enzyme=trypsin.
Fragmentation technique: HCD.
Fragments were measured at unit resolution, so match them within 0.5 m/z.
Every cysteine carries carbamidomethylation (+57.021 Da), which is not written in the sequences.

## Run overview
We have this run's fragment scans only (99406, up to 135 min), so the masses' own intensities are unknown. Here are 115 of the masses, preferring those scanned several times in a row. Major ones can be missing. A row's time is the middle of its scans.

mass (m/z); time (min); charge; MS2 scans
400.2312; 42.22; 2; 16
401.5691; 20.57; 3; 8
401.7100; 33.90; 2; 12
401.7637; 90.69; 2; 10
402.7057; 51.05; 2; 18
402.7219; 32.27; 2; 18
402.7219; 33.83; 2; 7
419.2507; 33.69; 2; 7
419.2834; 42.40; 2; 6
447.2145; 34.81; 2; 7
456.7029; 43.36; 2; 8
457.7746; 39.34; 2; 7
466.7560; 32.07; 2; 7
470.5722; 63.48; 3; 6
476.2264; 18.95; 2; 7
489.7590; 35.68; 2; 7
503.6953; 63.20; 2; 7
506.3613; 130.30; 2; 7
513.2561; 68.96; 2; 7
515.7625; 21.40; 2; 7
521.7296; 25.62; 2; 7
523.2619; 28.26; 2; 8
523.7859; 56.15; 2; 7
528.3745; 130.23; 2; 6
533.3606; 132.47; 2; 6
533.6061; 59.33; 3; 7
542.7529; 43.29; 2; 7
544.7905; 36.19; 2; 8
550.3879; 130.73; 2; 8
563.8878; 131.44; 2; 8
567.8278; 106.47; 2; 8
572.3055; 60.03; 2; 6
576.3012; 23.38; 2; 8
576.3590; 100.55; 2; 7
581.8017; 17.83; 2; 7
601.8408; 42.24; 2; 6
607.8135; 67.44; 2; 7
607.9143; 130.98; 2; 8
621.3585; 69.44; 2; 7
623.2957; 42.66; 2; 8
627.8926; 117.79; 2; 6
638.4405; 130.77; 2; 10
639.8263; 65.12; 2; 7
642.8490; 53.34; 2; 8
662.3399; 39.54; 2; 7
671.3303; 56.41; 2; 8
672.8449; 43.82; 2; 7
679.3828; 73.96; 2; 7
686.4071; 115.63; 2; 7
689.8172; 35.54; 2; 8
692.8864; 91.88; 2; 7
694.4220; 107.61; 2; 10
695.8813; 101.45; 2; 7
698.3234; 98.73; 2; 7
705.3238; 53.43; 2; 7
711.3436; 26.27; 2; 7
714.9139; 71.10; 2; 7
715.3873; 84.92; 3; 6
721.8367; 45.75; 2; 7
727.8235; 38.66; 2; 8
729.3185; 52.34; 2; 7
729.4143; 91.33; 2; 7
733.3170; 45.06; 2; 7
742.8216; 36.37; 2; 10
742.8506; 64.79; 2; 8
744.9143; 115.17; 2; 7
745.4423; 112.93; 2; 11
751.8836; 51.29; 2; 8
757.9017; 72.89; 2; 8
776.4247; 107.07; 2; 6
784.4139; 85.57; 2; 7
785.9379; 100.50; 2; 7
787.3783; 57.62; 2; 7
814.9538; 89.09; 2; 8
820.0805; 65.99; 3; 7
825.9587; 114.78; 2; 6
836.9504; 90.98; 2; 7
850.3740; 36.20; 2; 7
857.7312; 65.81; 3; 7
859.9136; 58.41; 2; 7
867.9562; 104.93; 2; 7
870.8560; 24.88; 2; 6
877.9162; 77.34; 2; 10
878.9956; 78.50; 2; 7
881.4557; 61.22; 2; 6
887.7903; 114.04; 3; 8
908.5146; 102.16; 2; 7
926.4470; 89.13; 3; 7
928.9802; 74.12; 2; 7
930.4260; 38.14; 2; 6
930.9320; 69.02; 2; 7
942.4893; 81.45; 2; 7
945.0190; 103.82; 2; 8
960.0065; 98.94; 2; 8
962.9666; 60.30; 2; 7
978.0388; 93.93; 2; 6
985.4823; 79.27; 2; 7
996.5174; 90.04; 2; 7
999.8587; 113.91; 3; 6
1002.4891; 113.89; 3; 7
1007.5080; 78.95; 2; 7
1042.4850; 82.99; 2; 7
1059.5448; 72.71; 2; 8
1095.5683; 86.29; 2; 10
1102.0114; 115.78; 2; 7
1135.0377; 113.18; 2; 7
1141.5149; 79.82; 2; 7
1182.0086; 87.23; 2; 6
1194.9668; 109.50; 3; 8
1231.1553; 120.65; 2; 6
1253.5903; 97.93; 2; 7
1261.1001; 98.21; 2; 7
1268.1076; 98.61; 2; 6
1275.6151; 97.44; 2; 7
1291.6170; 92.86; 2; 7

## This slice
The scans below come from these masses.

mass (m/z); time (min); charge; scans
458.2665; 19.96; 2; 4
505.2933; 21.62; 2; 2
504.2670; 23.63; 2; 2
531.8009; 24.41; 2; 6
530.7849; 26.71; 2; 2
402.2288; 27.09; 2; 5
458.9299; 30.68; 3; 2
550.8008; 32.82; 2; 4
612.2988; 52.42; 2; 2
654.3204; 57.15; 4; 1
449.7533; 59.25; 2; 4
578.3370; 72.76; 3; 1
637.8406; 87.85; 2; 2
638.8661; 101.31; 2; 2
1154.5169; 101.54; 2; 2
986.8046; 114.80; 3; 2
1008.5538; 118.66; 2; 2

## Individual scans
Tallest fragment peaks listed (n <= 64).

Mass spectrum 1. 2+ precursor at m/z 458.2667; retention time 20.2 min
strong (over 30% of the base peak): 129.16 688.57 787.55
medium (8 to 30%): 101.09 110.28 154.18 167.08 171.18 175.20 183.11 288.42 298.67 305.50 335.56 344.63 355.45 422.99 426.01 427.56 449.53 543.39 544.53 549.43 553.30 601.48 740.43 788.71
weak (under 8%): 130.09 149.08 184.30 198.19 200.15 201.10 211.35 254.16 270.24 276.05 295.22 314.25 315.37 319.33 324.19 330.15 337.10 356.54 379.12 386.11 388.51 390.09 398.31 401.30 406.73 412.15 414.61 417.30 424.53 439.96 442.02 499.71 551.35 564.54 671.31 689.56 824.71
Assigned peaks: 175.20 y1; 288.42 y2; 417.30 y3; 601.48 y5; 688.57 y6; 787.55 y7; 315.37 b3; 270.24 y2-H2O; 211.35 b2-NH3; 101.09 a1; 449.53 precursor-H2O^2; 689.56 y6 M+1; 788.71 y7 M+1
Candidates, best first: {"KVSPSELR": "99%"}

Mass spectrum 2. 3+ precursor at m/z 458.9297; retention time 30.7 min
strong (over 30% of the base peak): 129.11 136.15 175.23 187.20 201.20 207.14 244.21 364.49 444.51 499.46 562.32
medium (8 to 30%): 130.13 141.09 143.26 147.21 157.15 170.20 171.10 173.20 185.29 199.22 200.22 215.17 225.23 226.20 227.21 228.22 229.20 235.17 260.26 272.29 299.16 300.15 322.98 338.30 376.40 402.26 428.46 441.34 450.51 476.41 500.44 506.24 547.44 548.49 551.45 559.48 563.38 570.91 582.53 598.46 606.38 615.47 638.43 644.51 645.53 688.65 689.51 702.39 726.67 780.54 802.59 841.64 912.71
Assigned peaks: 175.23 y1; 402.26 y3; 499.46 y4; 598.46 y5; 841.64 y7; 912.71 y8; 570.91 y10^2; 606.38 y11^2; 235.17 b2; 157.15 y1-H2O; 207.14 a2; 136.15 immonium Y; 500.44 y4 M+1
Candidates, best first: {"YAEVADKVPVKR": "99%"}

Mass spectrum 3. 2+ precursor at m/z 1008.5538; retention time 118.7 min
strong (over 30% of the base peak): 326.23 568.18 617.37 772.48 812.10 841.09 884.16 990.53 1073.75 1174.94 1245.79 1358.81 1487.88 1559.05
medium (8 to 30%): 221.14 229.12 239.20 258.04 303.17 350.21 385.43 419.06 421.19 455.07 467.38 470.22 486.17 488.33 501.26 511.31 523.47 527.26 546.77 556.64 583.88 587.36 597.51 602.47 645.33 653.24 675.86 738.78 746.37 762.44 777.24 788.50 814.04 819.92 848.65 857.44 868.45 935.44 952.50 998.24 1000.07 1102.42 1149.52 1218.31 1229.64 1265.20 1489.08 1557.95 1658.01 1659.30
Assigned peaks: 421.19 y3; 762.44 y6; 1073.75 y9; 1174.94 y10; 1245.79 y11; 1358.81 y12; 1487.88 y13; 1559.05 y14; 258.04 b3; 511.31 b6-H2O; 501.26 a6
Candidates, best first: {"AVSSLAEIATPVDIVEVFR": "99%"}

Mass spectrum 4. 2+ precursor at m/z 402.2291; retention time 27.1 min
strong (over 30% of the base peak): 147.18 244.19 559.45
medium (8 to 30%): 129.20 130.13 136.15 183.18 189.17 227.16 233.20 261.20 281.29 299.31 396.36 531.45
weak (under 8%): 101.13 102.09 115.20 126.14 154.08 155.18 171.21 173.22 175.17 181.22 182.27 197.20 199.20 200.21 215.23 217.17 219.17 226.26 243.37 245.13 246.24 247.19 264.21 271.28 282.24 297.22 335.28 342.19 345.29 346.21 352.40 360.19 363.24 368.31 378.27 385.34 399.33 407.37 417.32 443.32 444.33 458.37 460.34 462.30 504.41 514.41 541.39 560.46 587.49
Assigned peaks: 147.18 y1; 246.24 y2; 345.29 y3; 458.37 y4; 587.49 y5; 217.17 b2; 129.20 y1-H2O; 199.20 b2-H2O; 189.17 a2
Candidates, best first: {"SEEIVVK": "90%"}

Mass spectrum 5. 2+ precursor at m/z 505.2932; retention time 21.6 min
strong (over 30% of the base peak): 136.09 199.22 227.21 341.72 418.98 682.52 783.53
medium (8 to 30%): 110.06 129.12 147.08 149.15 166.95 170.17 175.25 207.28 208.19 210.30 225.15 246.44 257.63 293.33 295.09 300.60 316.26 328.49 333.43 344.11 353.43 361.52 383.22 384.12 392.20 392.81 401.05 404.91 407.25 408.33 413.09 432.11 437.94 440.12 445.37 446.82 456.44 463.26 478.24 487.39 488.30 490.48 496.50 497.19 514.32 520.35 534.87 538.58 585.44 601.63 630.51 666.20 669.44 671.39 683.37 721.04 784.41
Assigned peaks: 175.25 y1; 514.32 y4; 585.44 y5; 682.52 y6; 341.72 y6^2; 783.53 y7; 227.21 b2; 328.49 b3; 199.22 a2; 110.06 immonium H; 683.37 y6 M+1; 784.41 y7 M+1
Candidates, best first: {"LLTPAHTTR": "99%"}

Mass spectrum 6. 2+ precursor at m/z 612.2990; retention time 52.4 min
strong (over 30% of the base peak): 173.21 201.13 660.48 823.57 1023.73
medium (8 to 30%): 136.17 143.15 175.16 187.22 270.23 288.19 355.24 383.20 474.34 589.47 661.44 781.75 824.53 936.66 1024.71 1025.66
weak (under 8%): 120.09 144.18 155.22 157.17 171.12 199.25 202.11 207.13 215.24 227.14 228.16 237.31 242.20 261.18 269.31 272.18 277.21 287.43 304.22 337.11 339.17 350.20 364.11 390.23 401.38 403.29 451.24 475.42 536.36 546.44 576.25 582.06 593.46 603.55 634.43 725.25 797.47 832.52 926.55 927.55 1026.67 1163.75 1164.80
Assigned peaks: 175.16 y1; 304.22 y2; 403.29 y3; 474.34 y4; 589.47 y5; 660.48 y6; 823.57 y7; 936.66 y8; 1023.73 y9; 201.13 b2; 288.19 b3; 401.38 b4; 157.17 y1-H2O; 270.23 b3-H2O; 383.20 b4-H2O; 546.44 b5-H2O; 173.21 a2; 603.55 precursor-H2O^2; 136.17 immonium Y; 475.42 y4 M+1; 661.44 y6 M+1; 824.53 y7 M+1; 1024.71 y9 M+1
Candidates, best first: {"AESLYADAVER": "99%"}

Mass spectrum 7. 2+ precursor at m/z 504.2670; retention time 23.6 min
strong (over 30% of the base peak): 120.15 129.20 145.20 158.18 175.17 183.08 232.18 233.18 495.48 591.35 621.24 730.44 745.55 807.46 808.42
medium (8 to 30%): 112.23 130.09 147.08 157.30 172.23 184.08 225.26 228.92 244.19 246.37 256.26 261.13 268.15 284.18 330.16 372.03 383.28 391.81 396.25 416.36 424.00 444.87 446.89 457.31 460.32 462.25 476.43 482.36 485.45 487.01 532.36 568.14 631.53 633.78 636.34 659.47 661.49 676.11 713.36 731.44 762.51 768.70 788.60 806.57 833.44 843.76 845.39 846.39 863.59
Assigned peaks: 175.17 y1; 246.37 y2; 476.43 y4; 591.35 y5; 261.13 b2; 532.36 b4; 661.49 b5; 762.51 b6; 833.44 b7; 495.48 precursor-H2O^2
Candidates, best first: {"FLRDETAR": "99%"}

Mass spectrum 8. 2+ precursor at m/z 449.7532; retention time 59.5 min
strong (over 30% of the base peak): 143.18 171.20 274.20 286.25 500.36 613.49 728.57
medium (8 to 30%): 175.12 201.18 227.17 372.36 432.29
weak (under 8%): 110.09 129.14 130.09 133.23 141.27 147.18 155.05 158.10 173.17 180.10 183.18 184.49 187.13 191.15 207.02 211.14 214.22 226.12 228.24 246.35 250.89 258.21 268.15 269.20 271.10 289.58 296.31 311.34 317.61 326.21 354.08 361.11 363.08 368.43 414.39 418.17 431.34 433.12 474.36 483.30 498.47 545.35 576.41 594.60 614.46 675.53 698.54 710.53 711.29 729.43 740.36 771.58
Assigned peaks: 175.12 y1; 274.20 y2; 500.36 y4; 613.49 y5; 728.57 y6; 171.20 b2; 286.25 b3; 483.30 y4-NH3; 710.53 y6-H2O; 268.15 b3-H2O; 143.18 a2; 258.21 a3; 614.46 y5 M+1; 729.43 y6 M+1
Candidates, best first: {"GIDLPEVR": "99%"}

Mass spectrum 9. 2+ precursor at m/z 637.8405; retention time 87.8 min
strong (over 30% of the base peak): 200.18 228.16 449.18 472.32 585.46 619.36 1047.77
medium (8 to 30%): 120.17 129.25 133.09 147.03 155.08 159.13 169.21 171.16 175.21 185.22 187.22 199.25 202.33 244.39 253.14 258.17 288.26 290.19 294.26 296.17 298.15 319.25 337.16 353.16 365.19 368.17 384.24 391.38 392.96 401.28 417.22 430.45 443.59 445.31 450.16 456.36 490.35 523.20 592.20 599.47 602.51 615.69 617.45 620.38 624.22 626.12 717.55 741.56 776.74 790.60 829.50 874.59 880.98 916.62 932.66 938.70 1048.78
Assigned peaks: 175.21 y1; 401.28 y3; 472.32 y4; 585.46 y5; 932.66 y8; 1047.77 y9; 228.16 b2; 874.59 b8; 384.24 y3-NH3; 200.18 a2; 120.17 immonium F; 1048.78 y9 M+1
Candidates, best first: {"NLDSFLLAPER": "99%"}

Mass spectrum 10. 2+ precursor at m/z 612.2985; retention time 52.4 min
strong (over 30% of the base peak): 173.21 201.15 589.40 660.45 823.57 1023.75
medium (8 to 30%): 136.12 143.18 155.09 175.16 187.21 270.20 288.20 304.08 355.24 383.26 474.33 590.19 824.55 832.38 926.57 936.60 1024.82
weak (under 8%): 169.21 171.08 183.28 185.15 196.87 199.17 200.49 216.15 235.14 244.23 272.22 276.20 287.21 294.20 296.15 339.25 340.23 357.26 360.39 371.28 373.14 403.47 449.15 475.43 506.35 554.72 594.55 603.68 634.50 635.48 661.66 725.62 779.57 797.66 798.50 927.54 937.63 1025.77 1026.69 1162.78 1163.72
Same precursor as scan 6 and at about the same time. Recurring here: that scan's y1, y2, y4, y5, y6, y7, y8 and y9.
Assigned peaks: 175.16 y1; 304.08 y2; 474.33 y4; 589.40 y5; 660.45 y6; 823.57 y7; 936.60 y8; 1023.75 y9; 201.15 b2; 288.20 b3; 635.48 b6; 287.21 y2-NH3; 183.28 b2-H2O; 270.20 b3-H2O; 383.26 b4-H2O; 173.21 a2; 136.12 immonium Y; 475.43 y4 M+1; 824.55 y7 M+1; 937.63 y8 M+1; 1024.82 y9 M+1
Candidates, best first: {"AESLYADAVER": "99%"}

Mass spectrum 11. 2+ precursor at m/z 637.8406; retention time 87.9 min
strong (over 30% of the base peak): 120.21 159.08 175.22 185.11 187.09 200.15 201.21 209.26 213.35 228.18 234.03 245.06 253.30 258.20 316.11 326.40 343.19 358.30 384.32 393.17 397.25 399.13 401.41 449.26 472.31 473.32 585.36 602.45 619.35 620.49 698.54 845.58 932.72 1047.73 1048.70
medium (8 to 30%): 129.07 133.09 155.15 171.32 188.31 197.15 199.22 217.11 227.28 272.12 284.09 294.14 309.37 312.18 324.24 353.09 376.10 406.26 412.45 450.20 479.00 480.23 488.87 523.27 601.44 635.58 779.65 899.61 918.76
Same precursor as scan 9 and at about the same time. The peaks in common include scan 9's b2, y1, y3, y4, y5, y8 and y9.
Assigned peaks: 175.22 y1; 401.41 y3; 472.31 y4; 585.36 y5; 698.54 y6; 845.58 y7; 932.72 y8; 1047.73 y9; 228.18 b2; 343.19 b3; 200.15 a2; 120.21 immonium F; 473.32 y4 M+1; 1048.70 y9 M+1
Candidates, best first: {"NLDSFLLAPER": "99%"}

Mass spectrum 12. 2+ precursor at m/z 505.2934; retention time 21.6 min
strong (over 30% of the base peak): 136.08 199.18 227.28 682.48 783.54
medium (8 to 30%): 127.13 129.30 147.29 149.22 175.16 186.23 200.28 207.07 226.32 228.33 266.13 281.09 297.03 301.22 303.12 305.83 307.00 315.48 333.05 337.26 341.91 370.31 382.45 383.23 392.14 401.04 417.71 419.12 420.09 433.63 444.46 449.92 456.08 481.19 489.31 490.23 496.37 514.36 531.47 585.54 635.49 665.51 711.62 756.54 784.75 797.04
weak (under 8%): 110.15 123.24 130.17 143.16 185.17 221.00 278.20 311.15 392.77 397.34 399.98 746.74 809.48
The same precursor as scan 5 and at about the same time. The peaks in common include scan 5's b2, y1, y4, y5, y6, y6^2 and y7.
Assigned peaks: 175.16 y1; 514.36 y4; 585.54 y5; 682.48 y6; 341.91 y6^2; 783.54 y7; 227.28 b2; 199.18 a2; 397.34 a4; 110.15 immonium H
Candidates, best first: {"LLTPAHTTR": "98%"}

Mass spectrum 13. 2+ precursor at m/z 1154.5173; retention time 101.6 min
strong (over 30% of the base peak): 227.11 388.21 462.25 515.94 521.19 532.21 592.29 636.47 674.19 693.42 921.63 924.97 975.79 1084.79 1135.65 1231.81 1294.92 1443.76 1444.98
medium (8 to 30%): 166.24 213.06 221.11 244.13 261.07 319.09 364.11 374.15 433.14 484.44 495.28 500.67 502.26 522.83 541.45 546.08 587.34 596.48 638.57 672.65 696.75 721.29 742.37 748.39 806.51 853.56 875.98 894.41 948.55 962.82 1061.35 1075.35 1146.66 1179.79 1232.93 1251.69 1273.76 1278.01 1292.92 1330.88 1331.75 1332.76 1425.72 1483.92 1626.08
Assigned peaks: 521.19 y5; 592.29 y6; 693.42 y7; 806.51 y8; 921.63 y9; 1084.79 y10; 1231.81 y11; 1330.88 y12; 1443.76 y13; 364.11 b3; 1425.72 y13-H2O; 532.21 b5-H2O; 1232.93 y11 M+1; 1331.75 y12 M+1
Candidates, best first: {"YAEEGADELVFYDITASSDGR": "98%"}

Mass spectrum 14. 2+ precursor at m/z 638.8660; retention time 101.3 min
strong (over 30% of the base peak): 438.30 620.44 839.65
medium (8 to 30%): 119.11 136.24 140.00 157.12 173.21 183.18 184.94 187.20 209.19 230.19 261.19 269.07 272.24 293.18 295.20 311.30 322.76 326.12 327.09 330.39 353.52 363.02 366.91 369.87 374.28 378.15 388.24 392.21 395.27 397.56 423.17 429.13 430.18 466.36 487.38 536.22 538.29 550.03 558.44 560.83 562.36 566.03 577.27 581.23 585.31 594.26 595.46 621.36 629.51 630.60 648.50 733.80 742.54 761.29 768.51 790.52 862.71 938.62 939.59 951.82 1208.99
Assigned peaks: 261.19 y2; 374.28 y3; 487.38 y4; 558.44 y5; 629.51 y6; 742.54 y7; 839.65 y8; 209.19 b2; 438.30 b4; 648.50 b6; 790.52 b8; 293.18 b3-NH3; 620.44 a6; 630.60 y6 M+1
Candidates, best first: {"(-17.03)-QPTQPLAALLNK": "99%"}

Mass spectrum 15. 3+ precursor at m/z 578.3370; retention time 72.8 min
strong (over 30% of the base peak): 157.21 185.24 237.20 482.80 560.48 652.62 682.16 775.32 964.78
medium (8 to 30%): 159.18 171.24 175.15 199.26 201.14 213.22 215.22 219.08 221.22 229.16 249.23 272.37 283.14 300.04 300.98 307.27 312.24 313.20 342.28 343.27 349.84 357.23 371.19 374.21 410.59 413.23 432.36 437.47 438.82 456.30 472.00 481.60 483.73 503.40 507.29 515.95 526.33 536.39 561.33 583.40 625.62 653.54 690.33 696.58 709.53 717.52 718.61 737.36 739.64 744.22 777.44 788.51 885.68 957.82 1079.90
Assigned peaks: 175.15 y1; 652.62 y6; 964.78 y9; 482.80 y9^2; 1079.90 y10; 682.16 y13^2; 739.64 y14^2; 775.32 y15^2; 185.24 b2; 371.19 b4; 157.21 a2 or y1-H2O; 625.62 y12^2 or b13^2; 653.54 y6 M+1
Candidates, best first: {"AIADLGIDPSKPAPVLR": "99%"}

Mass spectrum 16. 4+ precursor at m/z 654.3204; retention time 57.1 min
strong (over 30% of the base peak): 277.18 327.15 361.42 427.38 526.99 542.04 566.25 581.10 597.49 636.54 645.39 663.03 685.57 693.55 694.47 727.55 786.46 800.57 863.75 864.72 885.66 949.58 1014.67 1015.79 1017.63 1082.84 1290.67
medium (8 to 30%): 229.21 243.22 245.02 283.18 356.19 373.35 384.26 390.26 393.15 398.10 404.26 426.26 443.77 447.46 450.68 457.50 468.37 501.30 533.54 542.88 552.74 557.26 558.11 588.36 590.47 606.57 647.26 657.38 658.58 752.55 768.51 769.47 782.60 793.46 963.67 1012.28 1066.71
Assigned peaks: 685.57 y7; 800.57 y8; 1082.84 y11; 542.04 y11^2; 606.57 y12^2; 663.03 y13^2; 727.55 y14^2; 356.19 b3; 243.22 b4^2; 657.38 b6; 786.46 b7; 885.66 b8; 1014.67 b9; 1290.67 b11; 782.60 y8-H2O; 468.37 b4-NH3; 768.51 b7-H2O; 769.47 b7-NH3; 457.50 a4; 1015.79 b9 M+1
Candidates, best first: {"KLNEGDEVEFEIEPGQN(+0.98)GKGPQAK": "75%", "KLNEGDEVEFEIEPGQNGKGPQ(+0.98)AK": "15%", "KLNEGDEVEFEIEPGQ(+0.98)NGKGPQAK": "5%"}
Localization is not certain.

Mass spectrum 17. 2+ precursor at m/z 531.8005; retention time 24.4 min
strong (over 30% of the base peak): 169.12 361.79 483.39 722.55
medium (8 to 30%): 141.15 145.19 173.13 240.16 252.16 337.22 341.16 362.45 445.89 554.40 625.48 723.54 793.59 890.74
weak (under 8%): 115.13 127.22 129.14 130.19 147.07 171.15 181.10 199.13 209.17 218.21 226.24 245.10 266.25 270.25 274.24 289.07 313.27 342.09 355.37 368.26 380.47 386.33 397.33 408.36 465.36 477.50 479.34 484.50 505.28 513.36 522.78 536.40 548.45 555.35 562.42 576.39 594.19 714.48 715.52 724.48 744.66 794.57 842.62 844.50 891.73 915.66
Assigned peaks: 147.07 y1; 218.21 y2; 386.33 y4; 483.39 y5; 554.40 y6; 625.48 y7; 722.55 y8; 361.79 y8^2; 793.59 y9; 397.33 y9^2; 890.74 y10; 445.89 y10^2; 173.13 b2; 270.25 b3; 341.16 b4; 129.14 y1-H2O; 465.36 y5-H2O; 252.16 b3-H2O; 562.42 b7-H2O; 145.19 a2; 484.50 y5 M+1; 555.35 y6 M+1; 723.54 y8 M+1; 794.57 y9 M+1; 891.73 y10 M+1
Candidates, best first: {"ATPAPAAPPAAK": "99%"}

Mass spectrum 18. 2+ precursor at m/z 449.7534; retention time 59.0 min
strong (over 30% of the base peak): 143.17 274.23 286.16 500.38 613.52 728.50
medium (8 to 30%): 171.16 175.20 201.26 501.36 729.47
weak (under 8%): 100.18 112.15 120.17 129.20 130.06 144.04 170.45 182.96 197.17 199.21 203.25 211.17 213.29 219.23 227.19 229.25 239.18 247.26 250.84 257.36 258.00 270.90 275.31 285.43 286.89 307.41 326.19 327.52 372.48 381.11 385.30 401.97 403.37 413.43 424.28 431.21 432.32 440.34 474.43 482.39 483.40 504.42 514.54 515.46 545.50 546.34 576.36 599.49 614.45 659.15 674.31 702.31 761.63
The same precursor as scan 8. Recurring here: scan 8's b2, b3, y1, y2, y4, y5 and y6.
Assigned peaks: 175.20 y1; 274.23 y2; 403.37 y3; 500.38 y4; 613.52 y5; 728.50 y6; 171.16 b2; 286.16 b3; 385.30 y3-H2O; 482.39 y4-H2O; 143.17 a2; 501.36 y4 M+1; 614.45 y5 M+1; 729.47 y6 M+1
Candidates, best first: {"GIDLPEVR": "99%"}

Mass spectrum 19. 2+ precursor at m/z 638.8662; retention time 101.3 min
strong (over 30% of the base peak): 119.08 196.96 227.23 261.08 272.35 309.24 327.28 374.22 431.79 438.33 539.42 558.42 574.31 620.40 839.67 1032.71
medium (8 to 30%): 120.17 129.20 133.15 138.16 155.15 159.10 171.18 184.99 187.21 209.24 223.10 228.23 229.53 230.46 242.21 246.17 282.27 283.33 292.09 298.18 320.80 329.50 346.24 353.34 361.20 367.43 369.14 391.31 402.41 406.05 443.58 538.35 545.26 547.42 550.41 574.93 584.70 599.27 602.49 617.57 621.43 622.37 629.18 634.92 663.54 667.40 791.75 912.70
The same precursor as scan 14 and at about the same time. Shared peaks include scan 14's b2, b4, y2, y3, y5 and y8.
Assigned peaks: 261.08 y2; 374.22 y3; 558.42 y5; 839.67 y8; 209.24 b2; 438.33 b4; 129.20 y1-H2O; 292.09 b3-H2O; 282.27 a3
Candidates, best first: {"(-17.03)-QPTQPLAALLNK": "95%"}

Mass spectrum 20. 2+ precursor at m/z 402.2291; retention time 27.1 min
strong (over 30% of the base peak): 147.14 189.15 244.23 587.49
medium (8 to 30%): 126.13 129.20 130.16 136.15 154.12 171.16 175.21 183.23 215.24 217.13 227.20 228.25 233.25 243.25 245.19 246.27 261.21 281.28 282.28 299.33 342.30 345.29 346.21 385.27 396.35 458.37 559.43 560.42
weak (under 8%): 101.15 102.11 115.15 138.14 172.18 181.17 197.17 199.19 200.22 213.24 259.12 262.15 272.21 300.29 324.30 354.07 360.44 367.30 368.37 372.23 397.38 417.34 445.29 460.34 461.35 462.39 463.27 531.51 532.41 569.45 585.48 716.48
Same precursor as scan 4 and at about the same time. The peaks in common include scan 4's b2, y1, y2, y3, y4 and y5.
Assigned peaks: 147.14 y1; 246.27 y2; 345.29 y3; 458.37 y4; 587.49 y5; 716.48 y6; 217.13 b2; 346.21 b3; 129.20 y1-H2O; 130.16 y1-NH3; 569.45 y5-H2O; 199.19 b2-H2O; 189.15 a2
Candidates, best first: {"SEEIVVK": "99%"}

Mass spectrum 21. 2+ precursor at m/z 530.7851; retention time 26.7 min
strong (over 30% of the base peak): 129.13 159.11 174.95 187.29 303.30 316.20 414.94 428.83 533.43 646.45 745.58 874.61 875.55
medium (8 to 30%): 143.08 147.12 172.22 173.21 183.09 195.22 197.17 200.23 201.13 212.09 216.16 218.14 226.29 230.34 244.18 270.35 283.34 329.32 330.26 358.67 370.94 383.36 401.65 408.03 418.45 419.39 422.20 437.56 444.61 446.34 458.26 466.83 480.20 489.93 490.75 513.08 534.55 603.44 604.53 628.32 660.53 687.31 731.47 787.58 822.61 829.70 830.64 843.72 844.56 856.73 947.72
Assigned peaks: 174.95 y1; 303.30 y2; 418.45 y3; 533.43 y4; 646.45 y5; 745.58 y6; 874.61 y7; 187.29 b2; 316.20 b3; 159.11 a2; 534.55 y4 M+1; 875.55 y7 M+1
Candidates, best first: {"SVEVLDDKR": "99%"}

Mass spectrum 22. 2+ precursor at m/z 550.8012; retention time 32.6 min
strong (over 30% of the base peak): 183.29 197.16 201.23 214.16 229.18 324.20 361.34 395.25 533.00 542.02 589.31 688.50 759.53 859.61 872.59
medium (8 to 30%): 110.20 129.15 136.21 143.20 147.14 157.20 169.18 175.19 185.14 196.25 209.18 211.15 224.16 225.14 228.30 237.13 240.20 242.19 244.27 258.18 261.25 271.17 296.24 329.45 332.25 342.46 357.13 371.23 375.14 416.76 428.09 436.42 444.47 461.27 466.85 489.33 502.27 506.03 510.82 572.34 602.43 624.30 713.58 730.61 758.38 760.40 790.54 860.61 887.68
Assigned peaks: 147.14 y1; 261.25 y2; 332.25 y3; 461.27 y4; 589.31 y5; 688.50 y6; 759.53 y7; 872.59 y8; 229.18 b2; 129.15 y1-H2O; 244.27 y2-NH3; 572.34 y5-NH3; 211.15 b2-H2O; 324.20 b3-H2O; 395.25 b4-H2O; 201.23 a2; 542.02 precursor-H2O^2; 760.40 y7 M+1
Candidates, best first: {"EVIAVQEANK": "99%"}

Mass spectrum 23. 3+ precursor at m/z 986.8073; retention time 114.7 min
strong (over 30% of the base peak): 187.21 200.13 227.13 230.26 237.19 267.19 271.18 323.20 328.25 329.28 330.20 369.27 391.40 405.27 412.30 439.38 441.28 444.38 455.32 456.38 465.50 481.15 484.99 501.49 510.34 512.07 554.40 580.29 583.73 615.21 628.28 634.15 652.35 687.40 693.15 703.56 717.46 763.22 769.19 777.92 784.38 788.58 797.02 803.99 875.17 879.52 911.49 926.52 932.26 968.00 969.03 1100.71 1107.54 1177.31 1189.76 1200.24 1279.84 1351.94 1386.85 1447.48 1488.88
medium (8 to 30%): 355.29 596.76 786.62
Assigned peaks: no ion series assigned
Candidates, best first: no peptide assigned

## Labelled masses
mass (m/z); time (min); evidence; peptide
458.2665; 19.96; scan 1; KVSPSELR
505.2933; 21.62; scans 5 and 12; LLTPAHTTR
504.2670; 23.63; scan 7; FLRDETAR
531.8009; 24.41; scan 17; ATPAPAAPPAAK
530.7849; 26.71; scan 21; SVEVLDDKR
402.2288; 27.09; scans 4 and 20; SEEIVVK
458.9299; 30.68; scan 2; YAEVADKVPVKR
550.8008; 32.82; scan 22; EVIAVQEANK
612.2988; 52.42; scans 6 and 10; AESLYADAVER
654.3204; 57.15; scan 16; KLNEGDEVEFEIEPGQN(+0.98)GKGPQAK (site uncertain)
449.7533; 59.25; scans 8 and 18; GIDLPEVR
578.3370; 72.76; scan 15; AIADLGIDPSKPAPVLR
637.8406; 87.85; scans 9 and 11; NLDSFLLAPER
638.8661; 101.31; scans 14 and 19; (-17.03)-QPTQPLAALLNK
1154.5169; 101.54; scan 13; YAEEGADELVFYDITASSDGR
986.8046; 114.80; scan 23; unlabelled
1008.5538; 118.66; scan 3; AVSSLAEIATPVDIVEVFR